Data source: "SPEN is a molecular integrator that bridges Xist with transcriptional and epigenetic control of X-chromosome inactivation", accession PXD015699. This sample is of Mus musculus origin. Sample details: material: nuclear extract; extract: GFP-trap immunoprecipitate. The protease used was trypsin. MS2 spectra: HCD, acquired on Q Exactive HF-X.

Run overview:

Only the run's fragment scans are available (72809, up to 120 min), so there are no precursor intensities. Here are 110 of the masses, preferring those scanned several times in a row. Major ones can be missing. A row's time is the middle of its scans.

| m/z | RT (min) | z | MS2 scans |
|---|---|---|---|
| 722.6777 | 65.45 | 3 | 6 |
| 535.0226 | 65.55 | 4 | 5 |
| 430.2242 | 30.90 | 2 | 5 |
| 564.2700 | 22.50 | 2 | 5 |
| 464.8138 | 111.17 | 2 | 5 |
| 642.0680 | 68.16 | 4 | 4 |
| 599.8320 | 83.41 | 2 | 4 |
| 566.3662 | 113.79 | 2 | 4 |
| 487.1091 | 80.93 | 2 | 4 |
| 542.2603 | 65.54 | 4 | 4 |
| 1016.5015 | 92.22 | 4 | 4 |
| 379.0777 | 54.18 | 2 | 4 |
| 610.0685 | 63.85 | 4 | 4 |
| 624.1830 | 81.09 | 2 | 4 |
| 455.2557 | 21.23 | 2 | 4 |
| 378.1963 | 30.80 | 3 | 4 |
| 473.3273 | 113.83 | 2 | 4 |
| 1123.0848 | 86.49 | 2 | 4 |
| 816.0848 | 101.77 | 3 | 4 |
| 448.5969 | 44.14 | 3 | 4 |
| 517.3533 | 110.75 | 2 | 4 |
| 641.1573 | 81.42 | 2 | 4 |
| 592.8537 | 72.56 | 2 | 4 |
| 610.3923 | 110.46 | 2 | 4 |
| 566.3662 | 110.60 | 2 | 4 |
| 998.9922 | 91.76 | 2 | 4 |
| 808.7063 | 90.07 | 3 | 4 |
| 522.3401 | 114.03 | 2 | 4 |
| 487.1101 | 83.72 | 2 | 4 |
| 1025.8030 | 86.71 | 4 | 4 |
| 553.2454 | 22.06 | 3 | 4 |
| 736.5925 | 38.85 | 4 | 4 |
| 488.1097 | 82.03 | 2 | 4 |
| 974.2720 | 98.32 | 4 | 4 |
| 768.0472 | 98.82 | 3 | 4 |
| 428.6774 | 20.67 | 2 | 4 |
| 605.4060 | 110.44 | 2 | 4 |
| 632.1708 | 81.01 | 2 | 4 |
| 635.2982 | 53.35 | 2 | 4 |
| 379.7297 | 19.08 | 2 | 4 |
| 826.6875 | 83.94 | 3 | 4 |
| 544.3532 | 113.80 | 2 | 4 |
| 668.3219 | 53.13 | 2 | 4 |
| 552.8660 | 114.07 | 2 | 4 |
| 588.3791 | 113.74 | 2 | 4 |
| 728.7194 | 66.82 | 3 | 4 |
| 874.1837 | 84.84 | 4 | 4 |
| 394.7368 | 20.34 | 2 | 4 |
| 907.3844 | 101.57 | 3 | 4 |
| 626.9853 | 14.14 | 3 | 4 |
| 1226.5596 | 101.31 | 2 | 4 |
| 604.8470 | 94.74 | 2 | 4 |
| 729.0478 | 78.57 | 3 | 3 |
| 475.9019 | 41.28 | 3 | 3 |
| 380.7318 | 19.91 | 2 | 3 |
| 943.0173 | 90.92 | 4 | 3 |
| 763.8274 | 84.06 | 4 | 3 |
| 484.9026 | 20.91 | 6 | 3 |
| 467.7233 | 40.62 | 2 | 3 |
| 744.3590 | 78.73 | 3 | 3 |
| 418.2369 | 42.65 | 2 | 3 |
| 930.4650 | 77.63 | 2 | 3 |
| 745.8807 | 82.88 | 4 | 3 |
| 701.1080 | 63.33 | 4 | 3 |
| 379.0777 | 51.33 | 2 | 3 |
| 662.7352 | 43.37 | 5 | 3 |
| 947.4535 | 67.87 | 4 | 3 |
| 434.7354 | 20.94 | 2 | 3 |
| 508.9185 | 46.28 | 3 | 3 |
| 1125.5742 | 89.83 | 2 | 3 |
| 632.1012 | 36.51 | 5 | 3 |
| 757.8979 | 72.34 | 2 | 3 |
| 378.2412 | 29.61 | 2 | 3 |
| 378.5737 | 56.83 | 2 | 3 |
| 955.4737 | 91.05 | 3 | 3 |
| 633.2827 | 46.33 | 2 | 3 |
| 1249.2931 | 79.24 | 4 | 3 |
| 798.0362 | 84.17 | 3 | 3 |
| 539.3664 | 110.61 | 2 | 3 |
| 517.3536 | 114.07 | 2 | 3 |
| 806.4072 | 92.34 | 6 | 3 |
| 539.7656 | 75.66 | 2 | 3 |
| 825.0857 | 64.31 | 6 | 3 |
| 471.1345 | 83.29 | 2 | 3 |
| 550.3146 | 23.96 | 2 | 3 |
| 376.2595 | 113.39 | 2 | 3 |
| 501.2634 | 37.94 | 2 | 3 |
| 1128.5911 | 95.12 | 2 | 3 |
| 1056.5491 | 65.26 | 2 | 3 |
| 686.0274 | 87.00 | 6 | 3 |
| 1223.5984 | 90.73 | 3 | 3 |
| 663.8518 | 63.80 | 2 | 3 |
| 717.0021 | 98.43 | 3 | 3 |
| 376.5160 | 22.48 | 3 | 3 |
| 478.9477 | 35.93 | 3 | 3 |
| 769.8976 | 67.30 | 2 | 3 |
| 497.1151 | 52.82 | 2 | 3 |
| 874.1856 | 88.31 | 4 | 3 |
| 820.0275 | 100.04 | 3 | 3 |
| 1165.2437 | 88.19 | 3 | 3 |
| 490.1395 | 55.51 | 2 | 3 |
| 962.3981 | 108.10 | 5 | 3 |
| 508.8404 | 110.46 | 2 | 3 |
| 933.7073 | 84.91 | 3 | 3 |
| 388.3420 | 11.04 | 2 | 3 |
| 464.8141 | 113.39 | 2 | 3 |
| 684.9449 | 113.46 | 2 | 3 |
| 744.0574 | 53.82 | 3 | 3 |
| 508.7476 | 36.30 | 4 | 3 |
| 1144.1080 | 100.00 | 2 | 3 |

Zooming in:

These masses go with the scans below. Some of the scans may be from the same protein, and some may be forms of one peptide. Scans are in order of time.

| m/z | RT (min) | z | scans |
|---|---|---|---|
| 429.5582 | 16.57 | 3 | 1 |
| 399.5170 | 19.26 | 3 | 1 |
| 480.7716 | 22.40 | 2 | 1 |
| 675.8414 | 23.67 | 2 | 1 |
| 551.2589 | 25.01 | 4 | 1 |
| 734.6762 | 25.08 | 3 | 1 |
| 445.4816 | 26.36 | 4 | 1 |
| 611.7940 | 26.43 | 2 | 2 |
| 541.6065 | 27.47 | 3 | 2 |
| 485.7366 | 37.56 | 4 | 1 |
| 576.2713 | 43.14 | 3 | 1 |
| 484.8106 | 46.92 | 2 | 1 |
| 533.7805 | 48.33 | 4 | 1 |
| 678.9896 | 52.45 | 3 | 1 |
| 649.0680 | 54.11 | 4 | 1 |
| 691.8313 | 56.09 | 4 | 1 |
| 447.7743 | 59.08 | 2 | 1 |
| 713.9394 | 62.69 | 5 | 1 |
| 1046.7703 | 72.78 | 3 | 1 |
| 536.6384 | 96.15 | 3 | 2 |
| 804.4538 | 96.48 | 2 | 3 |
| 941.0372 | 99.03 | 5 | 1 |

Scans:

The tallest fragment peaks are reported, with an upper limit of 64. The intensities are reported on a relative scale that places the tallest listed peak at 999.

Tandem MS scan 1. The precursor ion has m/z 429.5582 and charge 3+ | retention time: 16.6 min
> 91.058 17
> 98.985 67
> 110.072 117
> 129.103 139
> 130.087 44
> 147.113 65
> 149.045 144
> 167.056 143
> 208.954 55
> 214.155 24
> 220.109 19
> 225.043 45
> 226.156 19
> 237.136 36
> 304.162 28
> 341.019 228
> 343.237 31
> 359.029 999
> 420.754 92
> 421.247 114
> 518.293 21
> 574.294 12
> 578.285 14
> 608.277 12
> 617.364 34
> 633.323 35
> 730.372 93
Labelled peaks: 147.113 y1 +K | 343.237 y3 +PV | 237.136 b2 +VH | 608.277 b6 | 129.103 y1-H2O | 130.087 y1-NH3 | 110.072 imm H
Rank 1: VHNADAAQHPVK 0.90
Source protein: E3 ubiquitin-protein ligase RAD18 (Rad18, Q9QXK2)

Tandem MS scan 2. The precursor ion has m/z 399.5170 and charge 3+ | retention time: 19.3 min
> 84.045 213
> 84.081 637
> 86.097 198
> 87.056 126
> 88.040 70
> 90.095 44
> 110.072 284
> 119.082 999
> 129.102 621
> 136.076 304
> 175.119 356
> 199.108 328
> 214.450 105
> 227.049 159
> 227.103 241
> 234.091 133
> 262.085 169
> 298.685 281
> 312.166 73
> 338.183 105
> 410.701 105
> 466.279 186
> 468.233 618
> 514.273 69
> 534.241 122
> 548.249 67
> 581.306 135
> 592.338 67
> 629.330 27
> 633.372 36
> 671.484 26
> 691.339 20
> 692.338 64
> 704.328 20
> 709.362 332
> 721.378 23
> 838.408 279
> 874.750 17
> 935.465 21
Labelled peaks: none made
Rank 1: not identified

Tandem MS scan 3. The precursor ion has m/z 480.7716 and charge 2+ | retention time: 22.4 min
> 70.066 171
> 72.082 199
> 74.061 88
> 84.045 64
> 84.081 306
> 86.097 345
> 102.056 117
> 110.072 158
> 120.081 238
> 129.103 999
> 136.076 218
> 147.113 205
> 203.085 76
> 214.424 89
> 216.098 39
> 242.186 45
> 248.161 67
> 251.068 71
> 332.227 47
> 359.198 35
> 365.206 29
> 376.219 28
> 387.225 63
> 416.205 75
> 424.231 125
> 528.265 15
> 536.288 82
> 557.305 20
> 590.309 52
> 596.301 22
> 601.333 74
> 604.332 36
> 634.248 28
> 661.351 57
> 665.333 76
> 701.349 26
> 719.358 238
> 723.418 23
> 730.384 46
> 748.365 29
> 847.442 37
Labelled peaks: none made
Rank 1: unknown

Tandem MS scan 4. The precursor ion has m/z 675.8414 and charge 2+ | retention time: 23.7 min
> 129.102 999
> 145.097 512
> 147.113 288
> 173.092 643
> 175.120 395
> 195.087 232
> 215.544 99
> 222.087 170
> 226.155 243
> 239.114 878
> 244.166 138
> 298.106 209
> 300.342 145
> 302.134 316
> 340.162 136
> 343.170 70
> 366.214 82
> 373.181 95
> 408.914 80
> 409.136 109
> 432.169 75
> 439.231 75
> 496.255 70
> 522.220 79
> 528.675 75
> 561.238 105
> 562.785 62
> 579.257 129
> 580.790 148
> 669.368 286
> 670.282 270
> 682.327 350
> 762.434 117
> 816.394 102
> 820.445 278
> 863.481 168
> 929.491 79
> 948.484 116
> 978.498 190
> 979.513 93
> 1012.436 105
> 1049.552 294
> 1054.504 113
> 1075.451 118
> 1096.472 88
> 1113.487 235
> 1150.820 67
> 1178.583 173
Labelled peaks: 147.113 y1 +K | 762.434 y7 | 863.481 y8 +T | 1049.552 y10 +AD | 1178.583 y11 +E | 173.092 b2 +TA | 302.134 b3 +E | 129.102 y1-H2O | 580.790 y11-H2O++ | 145.097 a2
Rank 1: TAEADTSSELAKK 0.99
Source protein: Histone-lysine N-methyltransferase SETD2 (Setd2, E9Q5F9)

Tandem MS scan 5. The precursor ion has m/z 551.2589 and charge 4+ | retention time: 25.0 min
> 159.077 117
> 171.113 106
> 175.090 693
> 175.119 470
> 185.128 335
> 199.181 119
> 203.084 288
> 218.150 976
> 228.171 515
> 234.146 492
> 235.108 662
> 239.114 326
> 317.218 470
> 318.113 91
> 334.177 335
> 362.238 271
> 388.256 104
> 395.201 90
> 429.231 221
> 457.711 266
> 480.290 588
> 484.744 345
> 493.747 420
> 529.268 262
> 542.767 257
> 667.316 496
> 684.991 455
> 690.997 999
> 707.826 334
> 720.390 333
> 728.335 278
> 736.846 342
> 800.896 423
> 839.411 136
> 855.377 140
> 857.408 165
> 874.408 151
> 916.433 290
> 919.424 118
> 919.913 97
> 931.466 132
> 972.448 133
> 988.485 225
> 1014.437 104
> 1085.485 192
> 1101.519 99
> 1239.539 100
Labelled peaks: 234.146 y2 +SK | 362.238 y3 +K | 720.390 y6 +DKD | 429.231 y7++ +H | 493.747 y8++ +E | 736.846 y12++ | 800.896 y13++ +K | 667.316 y16+++ +DFH | 690.997 y17+++ +A | 203.084 b2 +MA | 318.113 b3 +D | 1101.519 b9 | 484.744 y8-H2O++ | 728.335 y12-NH3++ | 175.090 a2
Rank 1: MADFHKEELDEHDKDKSK 0.99
Source protein: Thyroid hormone receptor-associated protein 3 (Thrap3, Q569Z6)

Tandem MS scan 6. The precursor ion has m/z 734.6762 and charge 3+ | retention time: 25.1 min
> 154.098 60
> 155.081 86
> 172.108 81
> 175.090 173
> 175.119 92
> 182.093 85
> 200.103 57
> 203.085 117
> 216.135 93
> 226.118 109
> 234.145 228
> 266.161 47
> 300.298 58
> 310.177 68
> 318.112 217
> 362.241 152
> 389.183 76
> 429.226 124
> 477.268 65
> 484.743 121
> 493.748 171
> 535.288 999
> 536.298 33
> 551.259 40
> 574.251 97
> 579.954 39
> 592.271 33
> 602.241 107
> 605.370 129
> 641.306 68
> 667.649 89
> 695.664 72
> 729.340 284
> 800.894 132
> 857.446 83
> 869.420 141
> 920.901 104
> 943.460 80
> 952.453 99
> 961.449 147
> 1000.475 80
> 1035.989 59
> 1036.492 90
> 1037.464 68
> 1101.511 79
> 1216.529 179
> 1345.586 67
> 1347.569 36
The same neutral mass as scan 5, in a different charge state and at about the same time. Shared peaks include that scan's b2, b3, b9, y2, y3, y7++, y8++ and y13++.
Labelled peaks: 234.145 y2 +SK | 362.241 y3 +K | 477.268 y4 +D | 605.370 y5 +K | 857.446 y7 +HD | 429.226 y7++ | 493.748 y8++ +E | 800.894 y13++ | 869.420 y14++ +H | 1000.475 y16++ +DF | 1035.989 y17++ +A | 203.085 b2 +MA | 318.112 b3 +D | 602.241 b5 +FH | 1101.511 b9 | 551.259 b9++ | 1216.529 b10 +D | 1345.586 b11 +E | 920.901 b15++ | 216.135 y2-H2O | 484.743 y8-H2O++ | 175.090 a2 | 266.161 int(HK) | 1036.492 y17++ 13C
Rank 1: MADFHKEELDEHDKDKSK 0.99
Source protein: Thyroid hormone receptor-associated protein 3 (Thrap3, Q569Z6)

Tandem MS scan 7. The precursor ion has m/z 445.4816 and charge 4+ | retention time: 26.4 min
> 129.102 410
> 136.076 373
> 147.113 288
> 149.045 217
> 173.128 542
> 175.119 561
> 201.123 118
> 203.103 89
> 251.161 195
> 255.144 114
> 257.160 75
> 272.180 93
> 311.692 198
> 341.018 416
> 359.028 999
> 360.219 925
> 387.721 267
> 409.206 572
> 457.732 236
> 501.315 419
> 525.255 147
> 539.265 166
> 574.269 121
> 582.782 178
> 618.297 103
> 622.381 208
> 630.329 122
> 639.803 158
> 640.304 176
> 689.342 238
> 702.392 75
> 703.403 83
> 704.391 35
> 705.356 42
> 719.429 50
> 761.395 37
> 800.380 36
Labelled peaks: 175.119 y1 +R | 501.315 y4 +PTK | 251.161 y4++ | 702.392 y6 +SN | 409.206 b7++ | 457.732 b8++ +P | 539.265 b9++ +Y | 582.782 b10++ +S | 639.803 b11++ +N | 800.380 b7-NH3 | 574.269 b10-NH3++ | 136.076 imm Y | 640.304 b11++ 13C
Rank 1: RGGNRFEPYSNPTKR 0.90
Source protein: Heterogeneous nuclear ribonucleoprotein M (Hnrnpm, Q9D0E1)

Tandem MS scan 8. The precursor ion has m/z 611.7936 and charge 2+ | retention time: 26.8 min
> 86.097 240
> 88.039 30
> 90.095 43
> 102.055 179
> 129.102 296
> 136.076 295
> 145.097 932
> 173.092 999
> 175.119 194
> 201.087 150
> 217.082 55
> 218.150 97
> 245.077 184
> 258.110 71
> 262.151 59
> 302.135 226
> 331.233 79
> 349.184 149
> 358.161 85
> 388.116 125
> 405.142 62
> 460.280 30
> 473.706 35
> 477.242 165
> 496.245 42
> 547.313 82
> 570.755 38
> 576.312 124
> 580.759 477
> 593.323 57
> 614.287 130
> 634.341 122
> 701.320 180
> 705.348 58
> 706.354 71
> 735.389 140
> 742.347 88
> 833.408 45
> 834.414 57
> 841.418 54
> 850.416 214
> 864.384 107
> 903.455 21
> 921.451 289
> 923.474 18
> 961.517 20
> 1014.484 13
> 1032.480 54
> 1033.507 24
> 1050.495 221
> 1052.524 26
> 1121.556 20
Compared with scan 4, the neutral mass is about 128.10 Da lighter. Recurring here: scan 4's b2 and b3. Moved by the same mass: scan 4's y7 to 634.341 (y6 here), y8 to 735.389 (y7 here), y10 to 921.451 (y9 here), y11 to 1050.495 (y10 here).
Labelled peaks: 218.150 y2 +AK | 331.233 y3 +L | 460.280 y4 +E | 547.313 y5 +S | 634.341 y6 +S | 735.389 y7 +T | 850.416 y8 +D | 921.451 y9 +A | 1050.495 y10 +E | 173.092 b2 +TA | 302.135 b3 +E | 129.102 y1-H2O | 1032.480 y10-H2O | 145.097 a2 | 201.087 int(AE) | 217.082 int(DT) | 86.097 imm L/I | 88.039 imm D | 102.055 imm E
Rank 1: TAEADTSSELAK 0.99
Source protein: Histone-lysine N-methyltransferase SETD2 (Setd2, E9Q5F9)

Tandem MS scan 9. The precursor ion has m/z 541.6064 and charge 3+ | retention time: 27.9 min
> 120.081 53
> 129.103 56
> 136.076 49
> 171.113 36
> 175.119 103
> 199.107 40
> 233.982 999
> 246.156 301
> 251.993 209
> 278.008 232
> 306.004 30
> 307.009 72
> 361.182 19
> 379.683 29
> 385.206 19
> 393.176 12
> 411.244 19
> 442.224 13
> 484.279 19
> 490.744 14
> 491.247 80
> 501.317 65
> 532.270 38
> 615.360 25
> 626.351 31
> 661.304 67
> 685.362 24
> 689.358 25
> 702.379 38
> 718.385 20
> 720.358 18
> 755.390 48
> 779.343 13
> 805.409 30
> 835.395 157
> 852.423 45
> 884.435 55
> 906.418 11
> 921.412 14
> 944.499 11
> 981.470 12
Against scan 7, the neutral mass is about 156.10 Da lighter. The peaks in common include that scan's y1, y4 and y6. Moved by the same mass, divided by the ion's charge: scan 7's b8++ to 379.683 (b7++ here).
Labelled peaks: 175.119 y1 +R | 501.317 y4 +PTK | 615.360 y5 +N | 702.379 y6 +S | 532.270 b5 | 661.304 b6 +E | 379.683 b7++ +P | 921.412 b8 +Y | 484.279 y4-NH3 | 685.362 y6-NH3 | 944.499 y8-H2O | 689.358 y11-NH3++ | 120.081 imm F | 136.076 imm Y
Rank 1: GGNRFEPYSNPTKR 0.99
Source protein: Heterogeneous nuclear ribonucleoprotein M (Hnrnpm, Q9D0E1)

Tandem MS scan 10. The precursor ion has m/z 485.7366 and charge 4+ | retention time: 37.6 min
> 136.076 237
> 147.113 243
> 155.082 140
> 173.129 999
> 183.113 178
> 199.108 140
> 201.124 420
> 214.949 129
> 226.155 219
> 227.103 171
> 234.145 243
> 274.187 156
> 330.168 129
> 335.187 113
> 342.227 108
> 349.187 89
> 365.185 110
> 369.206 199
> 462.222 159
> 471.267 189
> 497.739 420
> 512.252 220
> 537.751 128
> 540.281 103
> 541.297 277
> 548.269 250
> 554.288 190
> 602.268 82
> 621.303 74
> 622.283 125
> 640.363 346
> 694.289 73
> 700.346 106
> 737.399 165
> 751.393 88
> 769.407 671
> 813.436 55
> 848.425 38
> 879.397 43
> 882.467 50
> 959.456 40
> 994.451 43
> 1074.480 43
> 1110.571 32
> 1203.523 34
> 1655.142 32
Labelled peaks: 147.113 y1 +K | 234.145 y2 +S | 365.185 y3 +M | 512.252 y4 +F | 737.399 y6 +PK | 369.206 y6++ | 622.283 y10++ | 342.227 b3 +GRK | 471.267 b4 +E | 349.187 b6++ +PE | 959.456 b8 +FD | 1074.480 b9 +D | 537.751 b9++ | 1203.523 b10 +E | 602.268 b10++ | 848.425 y7-H2O
Rank 1: GRKEPEFDDEPKFMSK 0.99
Source protein: Thyroid hormone receptor-associated protein 3 (Thrap3, Q569Z6)

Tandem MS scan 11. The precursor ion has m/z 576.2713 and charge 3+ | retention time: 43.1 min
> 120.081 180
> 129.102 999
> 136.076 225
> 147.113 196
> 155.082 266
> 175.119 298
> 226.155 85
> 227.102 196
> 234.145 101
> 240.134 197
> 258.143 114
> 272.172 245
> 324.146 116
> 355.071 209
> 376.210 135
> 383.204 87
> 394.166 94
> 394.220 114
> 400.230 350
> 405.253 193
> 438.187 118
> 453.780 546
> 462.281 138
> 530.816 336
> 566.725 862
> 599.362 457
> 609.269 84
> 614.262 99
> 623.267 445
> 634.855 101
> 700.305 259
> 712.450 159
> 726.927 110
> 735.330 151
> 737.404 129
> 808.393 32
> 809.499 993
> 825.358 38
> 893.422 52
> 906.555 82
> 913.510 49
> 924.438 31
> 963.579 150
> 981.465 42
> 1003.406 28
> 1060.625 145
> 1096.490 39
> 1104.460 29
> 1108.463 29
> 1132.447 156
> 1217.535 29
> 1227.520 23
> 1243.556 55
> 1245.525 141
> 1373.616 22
Relative to scan 10, the neutral mass is about 213.13 Da lighter. The peaks in common include that scan's y1, y2 and y6. Moved by the same mass: that scan's b4 to 258.143 (b2 here).
Labelled peaks: 147.113 y1 +K | 234.145 y2 +S | 737.404 y6 | 981.465 y8 +DE | 1096.490 y9 +D | 1243.556 y10 +F | 735.330 y12++ +PE | 258.143 b2 +KE | 129.102 y1-H2O | 240.134 b2-H2O | 120.081 imm F
Rank 1: KEPEFDDEPKFMSK 0.90
Source protein: Thyroid hormone receptor-associated protein 3 (Thrap3, Q569Z6)
Likely also present: HWNHPDSEELPGPPIAKPQR, charge 4, m/z 577.04; its peaks: 175.119 y1 | 324.146 b2 | 400.230 y3 | 438.187 b3 | 599.362 y5 | 809.499 y7 | 1060.625 y10 | 1245.525 b10

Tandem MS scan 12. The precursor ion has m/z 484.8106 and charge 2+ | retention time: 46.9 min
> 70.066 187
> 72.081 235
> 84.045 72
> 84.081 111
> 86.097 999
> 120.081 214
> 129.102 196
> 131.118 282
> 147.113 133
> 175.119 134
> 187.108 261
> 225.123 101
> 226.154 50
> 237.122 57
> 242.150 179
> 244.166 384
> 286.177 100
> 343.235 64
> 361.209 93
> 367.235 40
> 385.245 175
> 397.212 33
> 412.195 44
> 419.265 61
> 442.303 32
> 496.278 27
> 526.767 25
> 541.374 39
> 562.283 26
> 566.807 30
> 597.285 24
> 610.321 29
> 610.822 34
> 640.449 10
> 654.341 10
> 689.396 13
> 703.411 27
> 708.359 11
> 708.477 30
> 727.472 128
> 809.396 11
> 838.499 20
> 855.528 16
Labelled peaks: 147.113 y1 +K | 244.166 y2 +P | 343.235 y3 +V | 442.303 y4 +V | 541.374 y5 +V | 727.472 y7 +SV | 855.528 y8 +Q | 242.150 b2 +LQ | 129.102 y1-H2O | 226.154 y2-H2O | 838.499 y8-NH3 | 419.265 y8-H2O++ | 225.123 b2-NH3 | 187.108 int(SV) | 286.177 int(SVV) | 385.245 int(SVVV) | 70.066 imm P | 72.081 imm V | 84.045 imm Q-NH3 | 84.081 imm K-NH3 | 86.097 imm L/I
Rank 1: LQSVVVVPK 0.99
Source protein: Histone-lysine N-methyltransferase SETD2 (Setd2, E9Q5F9)

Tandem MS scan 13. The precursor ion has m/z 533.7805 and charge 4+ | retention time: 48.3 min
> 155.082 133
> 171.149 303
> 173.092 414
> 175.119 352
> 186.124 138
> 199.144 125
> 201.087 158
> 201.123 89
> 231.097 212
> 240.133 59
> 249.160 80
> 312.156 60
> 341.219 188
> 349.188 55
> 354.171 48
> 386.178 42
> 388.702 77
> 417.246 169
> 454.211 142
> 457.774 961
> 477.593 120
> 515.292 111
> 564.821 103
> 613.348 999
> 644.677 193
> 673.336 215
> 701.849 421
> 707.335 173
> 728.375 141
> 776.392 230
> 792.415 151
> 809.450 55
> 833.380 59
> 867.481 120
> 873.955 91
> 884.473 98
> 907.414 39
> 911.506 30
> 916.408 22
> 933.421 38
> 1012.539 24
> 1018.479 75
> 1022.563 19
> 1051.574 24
Labelled peaks: 175.119 y1 +R | 417.246 y3 +IE | 457.774 y7++ | 515.292 y8++ +D | 564.821 y9++ +V | 613.348 y10++ +P | 728.375 y12++ +DD | 792.415 y13++ +K | 873.955 y14++ +Y | 644.677 y16+++ +GK | 201.087 b2 +AE | 907.414 b8 | 454.211 b8++ | 1012.539 y8-NH3 | 173.092 a2 | 186.124 int(GK) | 312.156 int(DPV) | 349.188 int(GKY)
Rank 1: AEGKYKDDPVDLRLDIER 0.99
Source protein: Thyroid hormone receptor-associated protein 3 (Thrap3, Q569Z6)

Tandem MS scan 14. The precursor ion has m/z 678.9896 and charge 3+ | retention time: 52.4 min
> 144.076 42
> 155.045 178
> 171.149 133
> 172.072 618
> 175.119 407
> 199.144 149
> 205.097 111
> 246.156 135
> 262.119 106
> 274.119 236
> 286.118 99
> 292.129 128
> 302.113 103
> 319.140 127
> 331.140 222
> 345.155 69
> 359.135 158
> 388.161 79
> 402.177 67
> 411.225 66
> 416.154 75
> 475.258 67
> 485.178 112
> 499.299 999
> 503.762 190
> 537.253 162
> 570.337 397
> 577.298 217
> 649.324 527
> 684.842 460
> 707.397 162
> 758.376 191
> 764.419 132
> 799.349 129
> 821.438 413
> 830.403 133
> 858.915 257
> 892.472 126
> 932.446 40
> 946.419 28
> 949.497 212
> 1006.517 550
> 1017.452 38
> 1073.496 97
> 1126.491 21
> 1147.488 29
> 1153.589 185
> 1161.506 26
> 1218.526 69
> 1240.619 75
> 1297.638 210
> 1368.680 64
Labelled peaks: 175.119 y1 +R | 246.156 y2 +A | 499.299 y5 +PGV | 570.337 y6 +A | 707.397 y7 +H | 764.419 y8 +G | 821.438 y9 +G | 411.225 y9++ | 892.472 y10 +A | 949.497 y11 +G | 1006.517 y12 +G | 503.762 y12++ | 1153.589 y13 +F | 577.298 y13++ | 1240.619 y14 +S | 1297.638 y15 +G | 649.324 y15++ | 1368.680 y16 +A | 684.842 y16++ | 758.376 y17++ +F | 830.403 y19++ +GS | 858.915 y20++ +G | 932.446 y21++ +F | 172.072 b2 +GN | 319.140 b3 +F | 155.045 b2-NH3 | 302.113 b3-NH3 | 359.135 b4-NH3 | 416.154 b5-NH3 | 144.076 a2 | 205.097 int(FG) | 262.119 int(NF) | 274.119 int(GSF-H2O) | 292.129 int(GSF)
Rank 1: GNFGGSFAGSFGGAGGHAPGVAR 0.99
Source protein: Heterogeneous nuclear ribonucleoprotein M (Hnrnpm, Q9D0E1)

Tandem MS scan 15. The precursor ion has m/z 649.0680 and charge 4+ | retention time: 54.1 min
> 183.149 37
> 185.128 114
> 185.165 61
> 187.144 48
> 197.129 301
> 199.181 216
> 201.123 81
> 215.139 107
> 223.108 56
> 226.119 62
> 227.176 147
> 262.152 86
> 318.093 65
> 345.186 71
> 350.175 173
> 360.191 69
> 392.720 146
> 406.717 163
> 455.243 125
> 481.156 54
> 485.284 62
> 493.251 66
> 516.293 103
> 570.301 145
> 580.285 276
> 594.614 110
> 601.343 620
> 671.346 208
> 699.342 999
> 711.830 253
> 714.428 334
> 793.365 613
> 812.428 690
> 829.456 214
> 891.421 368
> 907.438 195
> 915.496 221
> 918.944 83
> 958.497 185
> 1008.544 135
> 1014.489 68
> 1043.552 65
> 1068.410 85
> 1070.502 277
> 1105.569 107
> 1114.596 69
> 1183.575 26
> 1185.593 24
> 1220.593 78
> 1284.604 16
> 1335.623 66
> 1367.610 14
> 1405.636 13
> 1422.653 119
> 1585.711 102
Labelled peaks: 262.152 y2 +SR | 601.343 y5 +PNK | 714.428 y6 +L | 829.456 y7 +D | 958.497 y8 +E | 1105.569 y9 +F | 1220.593 y10 +D | 1335.623 y11 +D | 1422.653 y12 +S | 711.830 y12++ | 1585.711 y13 +Y | 793.365 y13++ | 891.421 y15++ +PV | 594.614 y15+++ | 345.186 b3 +TSR | 570.301 b5 +PQ | 699.342 b6 +E | 350.175 b6++ | 812.428 b7 +L | 406.717 b7++ | 455.243 b8++ +P | 1008.544 b9 +V | 1405.636 y12-NH3 | 671.346 a6 | 197.129 int(PV) | 226.119 int(PQ) | 318.093 int(SDD) | 360.191 int(PVY) | 481.156 int(YSDD)
Rank 1: TSRPQELPVYSDDFEDLPNKSR 0.99
Source protein: Histone-lysine N-methyltransferase SETD2 (Setd2, E9Q5F9)

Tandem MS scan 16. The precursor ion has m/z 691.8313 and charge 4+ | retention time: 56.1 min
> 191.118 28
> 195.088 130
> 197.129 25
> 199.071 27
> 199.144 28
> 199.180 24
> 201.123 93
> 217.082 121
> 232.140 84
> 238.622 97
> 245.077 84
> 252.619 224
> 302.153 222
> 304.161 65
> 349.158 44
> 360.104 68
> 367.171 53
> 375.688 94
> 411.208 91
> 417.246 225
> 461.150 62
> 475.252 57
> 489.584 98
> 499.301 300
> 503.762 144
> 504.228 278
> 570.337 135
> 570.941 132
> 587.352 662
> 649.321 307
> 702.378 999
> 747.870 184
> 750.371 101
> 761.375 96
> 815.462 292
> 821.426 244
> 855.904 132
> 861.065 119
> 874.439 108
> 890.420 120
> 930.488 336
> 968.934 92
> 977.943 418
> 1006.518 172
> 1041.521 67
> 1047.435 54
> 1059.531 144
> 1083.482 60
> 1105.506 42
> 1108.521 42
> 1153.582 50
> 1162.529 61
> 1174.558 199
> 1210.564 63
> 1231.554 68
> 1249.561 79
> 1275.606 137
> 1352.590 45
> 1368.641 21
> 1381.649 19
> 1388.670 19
Compared with scan 14, this peptide measures about 729.35 Da heavier. Recurring here: that scan's y5, y6, y9, y12, y12++, y13 and y15++.
Labelled peaks: 499.301 y5 | 570.337 y6 +A | 821.426 y9 +GGH | 475.252 y11++ +GA | 1006.518 y12 +G | 503.762 y12++ | 1153.582 y13 +F | 649.321 y15++ +GS | 1105.506 b10 | 1162.529 b11 +G | 1249.561 b12 +S | 1210.564 b26++ | 1231.554 b12-H2O
Rank 1: AIEMERGNFGGSFAGSFGGAGGHAPGVAR 0.90
Source protein: Heterogeneous nuclear ribonucleoprotein M (Hnrnpm, Q9D0E1)

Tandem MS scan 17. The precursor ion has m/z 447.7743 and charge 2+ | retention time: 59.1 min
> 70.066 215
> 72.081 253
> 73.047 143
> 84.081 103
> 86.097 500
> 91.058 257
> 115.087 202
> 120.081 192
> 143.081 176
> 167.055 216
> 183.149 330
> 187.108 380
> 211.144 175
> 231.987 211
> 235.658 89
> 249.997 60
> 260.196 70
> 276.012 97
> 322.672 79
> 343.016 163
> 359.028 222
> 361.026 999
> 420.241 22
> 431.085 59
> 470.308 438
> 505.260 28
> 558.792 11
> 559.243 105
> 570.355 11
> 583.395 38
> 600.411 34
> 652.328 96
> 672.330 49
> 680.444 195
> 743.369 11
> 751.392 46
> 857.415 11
Labelled peaks: 470.308 y4 | 235.658 y4++ | 583.395 y5 +L | 680.444 y6 +P | 187.108 a2 | 70.066 imm P | 72.081 imm V | 86.097 imm L/I
Rank 1: DVPLPVVR 0.55
Source protein: Protein polybromo-1 (Pbrm1, Q8BSQ9), if the peptide is right
Likely also present: ASREDLANLLLK, charge 3, m/z 448.26; its peaks: 260.196 y2 | 559.243 b5 | 600.411 y5 | 672.330 b6 | 743.369 b7 | 857.415 b8

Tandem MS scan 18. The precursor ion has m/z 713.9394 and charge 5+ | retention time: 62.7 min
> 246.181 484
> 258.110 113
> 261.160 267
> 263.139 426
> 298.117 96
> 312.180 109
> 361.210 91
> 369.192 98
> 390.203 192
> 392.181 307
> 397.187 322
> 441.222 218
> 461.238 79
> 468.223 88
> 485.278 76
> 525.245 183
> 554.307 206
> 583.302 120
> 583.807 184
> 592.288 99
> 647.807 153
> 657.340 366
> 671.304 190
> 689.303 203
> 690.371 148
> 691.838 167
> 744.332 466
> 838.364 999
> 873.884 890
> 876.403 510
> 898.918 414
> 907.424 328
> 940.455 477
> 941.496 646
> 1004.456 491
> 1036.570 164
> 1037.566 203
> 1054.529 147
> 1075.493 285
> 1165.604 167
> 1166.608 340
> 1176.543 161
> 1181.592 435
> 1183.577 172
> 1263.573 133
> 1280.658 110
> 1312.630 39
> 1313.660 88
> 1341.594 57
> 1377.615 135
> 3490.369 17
Labelled peaks: 441.222 y3 +HER | 554.307 y4 +L | 1054.529 y9 | 1183.577 y10 +E | 592.288 y10++ | 691.838 y12++ +AQ | 1341.594 b11 | 671.304 b11++ | 907.424 b16++ | 647.807 y11-NH3++ | 898.918 b16-NH3++
Rank 1: GFSWENRHNNVLSGQSLQEAQEEGNSILHER 0.60
Source protein: Histone-lysine N-methyltransferase SETD2 (Setd2, E9Q5F9), if the peptide is right
Likely also present: YVELFLNSTAGASGGAYEHR, charge 3, m/z 714.68; its peaks: 263.139 b2 | 312.180 y2 | 392.181 b3 | 876.403 y8 | 1004.456 y10 | 1075.493 y11 | 1176.543 y12 | 1263.573 y13 | 1377.615 y14

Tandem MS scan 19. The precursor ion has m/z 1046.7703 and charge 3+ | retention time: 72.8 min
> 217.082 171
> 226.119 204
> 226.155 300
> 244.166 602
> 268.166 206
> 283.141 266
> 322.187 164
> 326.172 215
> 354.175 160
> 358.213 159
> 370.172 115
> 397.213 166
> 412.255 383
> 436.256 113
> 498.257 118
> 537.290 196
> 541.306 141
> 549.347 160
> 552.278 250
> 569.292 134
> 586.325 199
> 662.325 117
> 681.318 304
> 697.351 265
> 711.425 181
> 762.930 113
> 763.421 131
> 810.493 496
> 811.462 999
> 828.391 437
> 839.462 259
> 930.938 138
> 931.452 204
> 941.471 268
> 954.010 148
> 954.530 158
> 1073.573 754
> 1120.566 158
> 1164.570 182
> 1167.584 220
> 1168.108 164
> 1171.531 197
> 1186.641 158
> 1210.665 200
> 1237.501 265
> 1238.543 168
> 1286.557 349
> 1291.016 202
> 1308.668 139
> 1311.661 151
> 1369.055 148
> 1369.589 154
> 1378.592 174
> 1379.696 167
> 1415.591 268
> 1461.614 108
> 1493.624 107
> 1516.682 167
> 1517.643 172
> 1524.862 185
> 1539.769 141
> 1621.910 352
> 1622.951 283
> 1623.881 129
Labelled peaks: 322.187 y2 +FR | 226.119 y3++ +E | 552.278 y4 +T | 681.318 y5 +E | 828.391 y6 +F | 941.471 y7 +L | 1171.531 y9 +DD | 1286.557 y10 +D | 1415.591 y11 +E | 1461.614 y25++ | 217.082 b2 +SE | 1378.592 b13 | 1493.624 b14 +D | 1517.643 y26-NH3++
Rank 1: SEGEGVASRDNFEDETEDDDLFETEFR 0.90
Source protein: 5'-3' exoribonuclease 1 (Xrn1, P97789)

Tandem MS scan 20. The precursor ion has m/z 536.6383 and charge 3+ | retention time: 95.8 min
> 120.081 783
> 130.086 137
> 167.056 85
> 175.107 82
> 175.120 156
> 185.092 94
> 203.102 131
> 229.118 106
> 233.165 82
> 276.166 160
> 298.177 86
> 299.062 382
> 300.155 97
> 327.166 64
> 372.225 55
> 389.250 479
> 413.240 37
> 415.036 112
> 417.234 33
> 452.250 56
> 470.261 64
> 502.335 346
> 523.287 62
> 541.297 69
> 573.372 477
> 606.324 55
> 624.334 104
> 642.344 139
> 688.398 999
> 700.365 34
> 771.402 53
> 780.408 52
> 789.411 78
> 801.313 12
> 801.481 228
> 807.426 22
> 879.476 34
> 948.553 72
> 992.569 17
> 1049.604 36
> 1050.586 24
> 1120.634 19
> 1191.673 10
Labelled peaks: 175.120 y1 +R | 276.166 y2 +T | 389.250 y3 +I | 502.335 y4 +I | 573.372 y5 +A | 688.398 y6 +D | 801.481 y7 +I | 948.553 y8 +F | 1049.604 y9 +T | 1120.634 y10 +A | 1191.673 y11 +A | 203.102 b2 +TT | 417.234 b4 +LT | 807.426 b8 | 372.225 y3-NH3 | 185.092 b2-H2O | 298.177 b3-H2O | 470.261 b5-H2O | 541.297 b6-H2O | 642.344 b7-H2O | 789.411 b8-H2O | 175.107 a2 | 229.118 int(ID) | 300.155 int(IDA) | 413.240 int(IDAI) | 120.081 imm F
Rank 1: TTLTAATFIDAIITR 0.99
Source protein: Nuclear receptor co-repressor 2 (Ncor2, F6SK53)

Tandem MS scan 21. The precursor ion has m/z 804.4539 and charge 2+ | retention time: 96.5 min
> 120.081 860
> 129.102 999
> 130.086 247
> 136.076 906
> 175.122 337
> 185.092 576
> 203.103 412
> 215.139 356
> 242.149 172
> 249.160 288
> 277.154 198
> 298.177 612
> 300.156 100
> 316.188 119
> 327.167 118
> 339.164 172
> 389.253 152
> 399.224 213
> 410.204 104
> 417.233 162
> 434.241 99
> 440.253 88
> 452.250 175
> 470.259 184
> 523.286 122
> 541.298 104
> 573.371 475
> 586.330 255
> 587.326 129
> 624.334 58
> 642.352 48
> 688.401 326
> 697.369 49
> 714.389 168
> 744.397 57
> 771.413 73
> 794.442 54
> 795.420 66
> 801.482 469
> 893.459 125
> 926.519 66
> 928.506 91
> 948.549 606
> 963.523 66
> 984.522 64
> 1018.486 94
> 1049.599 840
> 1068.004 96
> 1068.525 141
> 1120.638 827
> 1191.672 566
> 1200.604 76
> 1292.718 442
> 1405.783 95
Same neutral mass as scan 20, at another charge. The peaks in common include scan 20's y3, y5, y6, y7, y8, y9, y10 and y11.
Labelled peaks: 175.122 y1 +R | 389.253 y3 +IT | 573.371 y5 +AI | 688.401 y6 +D | 801.482 y7 +I | 948.549 y8 +F | 1049.599 y9 +T | 1120.638 y10 +A | 1191.672 y11 +A | 1292.718 y12 +T | 203.103 b2 +TT | 316.188 b3 +L | 417.233 b4 +T | 587.326 y11-H2O++ | 185.092 b2-H2O | 298.177 b3-H2O | 399.224 b4-H2O | 470.259 b5-H2O | 541.298 b6-H2O | 642.352 b7-H2O | 215.139 int(TL) | 300.156 int(IDA) | 120.081 imm F
Rank 1: TTLTAATFIDAIITR 0.99
Source protein: Nuclear receptor co-repressor 2 (Ncor2, F6SK53)

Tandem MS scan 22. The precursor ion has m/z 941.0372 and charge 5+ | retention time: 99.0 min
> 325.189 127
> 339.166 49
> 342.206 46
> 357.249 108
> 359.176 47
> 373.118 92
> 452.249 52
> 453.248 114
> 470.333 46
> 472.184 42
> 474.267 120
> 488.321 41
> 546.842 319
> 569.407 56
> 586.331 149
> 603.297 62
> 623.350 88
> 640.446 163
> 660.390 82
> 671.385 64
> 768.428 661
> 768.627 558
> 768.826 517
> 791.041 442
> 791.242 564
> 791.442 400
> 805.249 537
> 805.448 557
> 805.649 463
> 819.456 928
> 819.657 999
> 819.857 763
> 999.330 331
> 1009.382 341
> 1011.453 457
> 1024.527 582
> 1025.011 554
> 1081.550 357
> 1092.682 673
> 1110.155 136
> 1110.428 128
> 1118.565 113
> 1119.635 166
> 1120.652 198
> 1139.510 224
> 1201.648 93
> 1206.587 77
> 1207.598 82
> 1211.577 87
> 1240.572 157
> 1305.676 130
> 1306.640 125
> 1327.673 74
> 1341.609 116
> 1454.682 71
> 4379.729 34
Labelled peaks: none made
Rank 1: unassigned
Some peaks fit a peptide that may have been co-isolated: FAEKEELMLVHSLEYIDLMETTQYMNEGELR, charge 4, m/z 941.20; its peaks: 474.267 y4 | 1011.453 y8 | 1139.510 y9 | 1327.673 b11 | 1341.609 y11

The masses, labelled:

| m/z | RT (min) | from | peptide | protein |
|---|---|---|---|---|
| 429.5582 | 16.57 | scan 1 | VHNADAAQHPVK | Rad18 |
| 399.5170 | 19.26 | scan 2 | unassigned | - |
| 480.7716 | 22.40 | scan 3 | unassigned | - |
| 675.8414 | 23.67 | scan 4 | TAEADTSSELAKK | Setd2 |
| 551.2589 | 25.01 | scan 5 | MADFHKEELDEHDKDKSK | Thrap3 |
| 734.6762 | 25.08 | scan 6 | MADFHKEELDEHDKDKSK | Thrap3 |
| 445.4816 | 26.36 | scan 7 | RGGNRFEPYSNPTKR | Hnrnpm |
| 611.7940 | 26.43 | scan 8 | TAEADTSSELAK | Setd2 |
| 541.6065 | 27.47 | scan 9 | GGNRFEPYSNPTKR | Hnrnpm |
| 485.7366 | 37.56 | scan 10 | GRKEPEFDDEPKFMSK | Thrap3 |
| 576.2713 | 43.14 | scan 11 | KEPEFDDEPKFMSK | Thrap3 |
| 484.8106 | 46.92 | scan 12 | LQSVVVVPK | Setd2 |
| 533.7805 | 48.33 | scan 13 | AEGKYKDDPVDLRLDIER | Thrap3 |
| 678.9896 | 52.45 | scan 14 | GNFGGSFAGSFGGAGGHAPGVAR | Hnrnpm |
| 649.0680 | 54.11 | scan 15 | TSRPQELPVYSDDFEDLPNKSR | Setd2 |
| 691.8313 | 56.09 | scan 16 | AIEMERGNFGGSFAGSFGGAGGHAPGVAR | Hnrnpm |
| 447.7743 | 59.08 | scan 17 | DVPLPVVR (uncertain) | Pbrm1, if the peptide is right |
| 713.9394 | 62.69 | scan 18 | GFSWENRHNNVLSGQSLQEAQEEGNSILHER (uncertain) | Setd2, if the peptide is right |
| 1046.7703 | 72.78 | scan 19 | SEGEGVASRDNFEDETEDDDLFETEFR | Xrn1 |
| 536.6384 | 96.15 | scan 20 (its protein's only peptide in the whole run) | TTLTAATFIDAIITR | Ncor2 (rests on one peptide) |
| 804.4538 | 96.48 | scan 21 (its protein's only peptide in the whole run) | TTLTAATFIDAIITR | Ncor2 (rests on one peptide) |
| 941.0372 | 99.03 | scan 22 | unassigned | - |

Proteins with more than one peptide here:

- Scans 4, 8, 12 and 15: 4 peptides of Histone-lysine N-methyltransferase SETD2 (Setd2, E9Q5F9). These scans cover residues 1045-1053, 1168-1189 and 2430-2442 of its 2537 residues. Scan 18 may belong here too.
- Scans 5, 6, 10, 11 and 13: 4 peptides of Thyroid hormone receptor-associated protein 3 (Thrap3, Q569Z6). These scans cover residues 419-452 and 703-720 of its 951 residues.
- Scans 7, 9, 14 and 16: 4 peptides of Heterogeneous nuclear ribonucleoprotein M (Hnrnpm, Q9D0E1). These scans cover residues 55-69 and 621-649 of its 729 residues.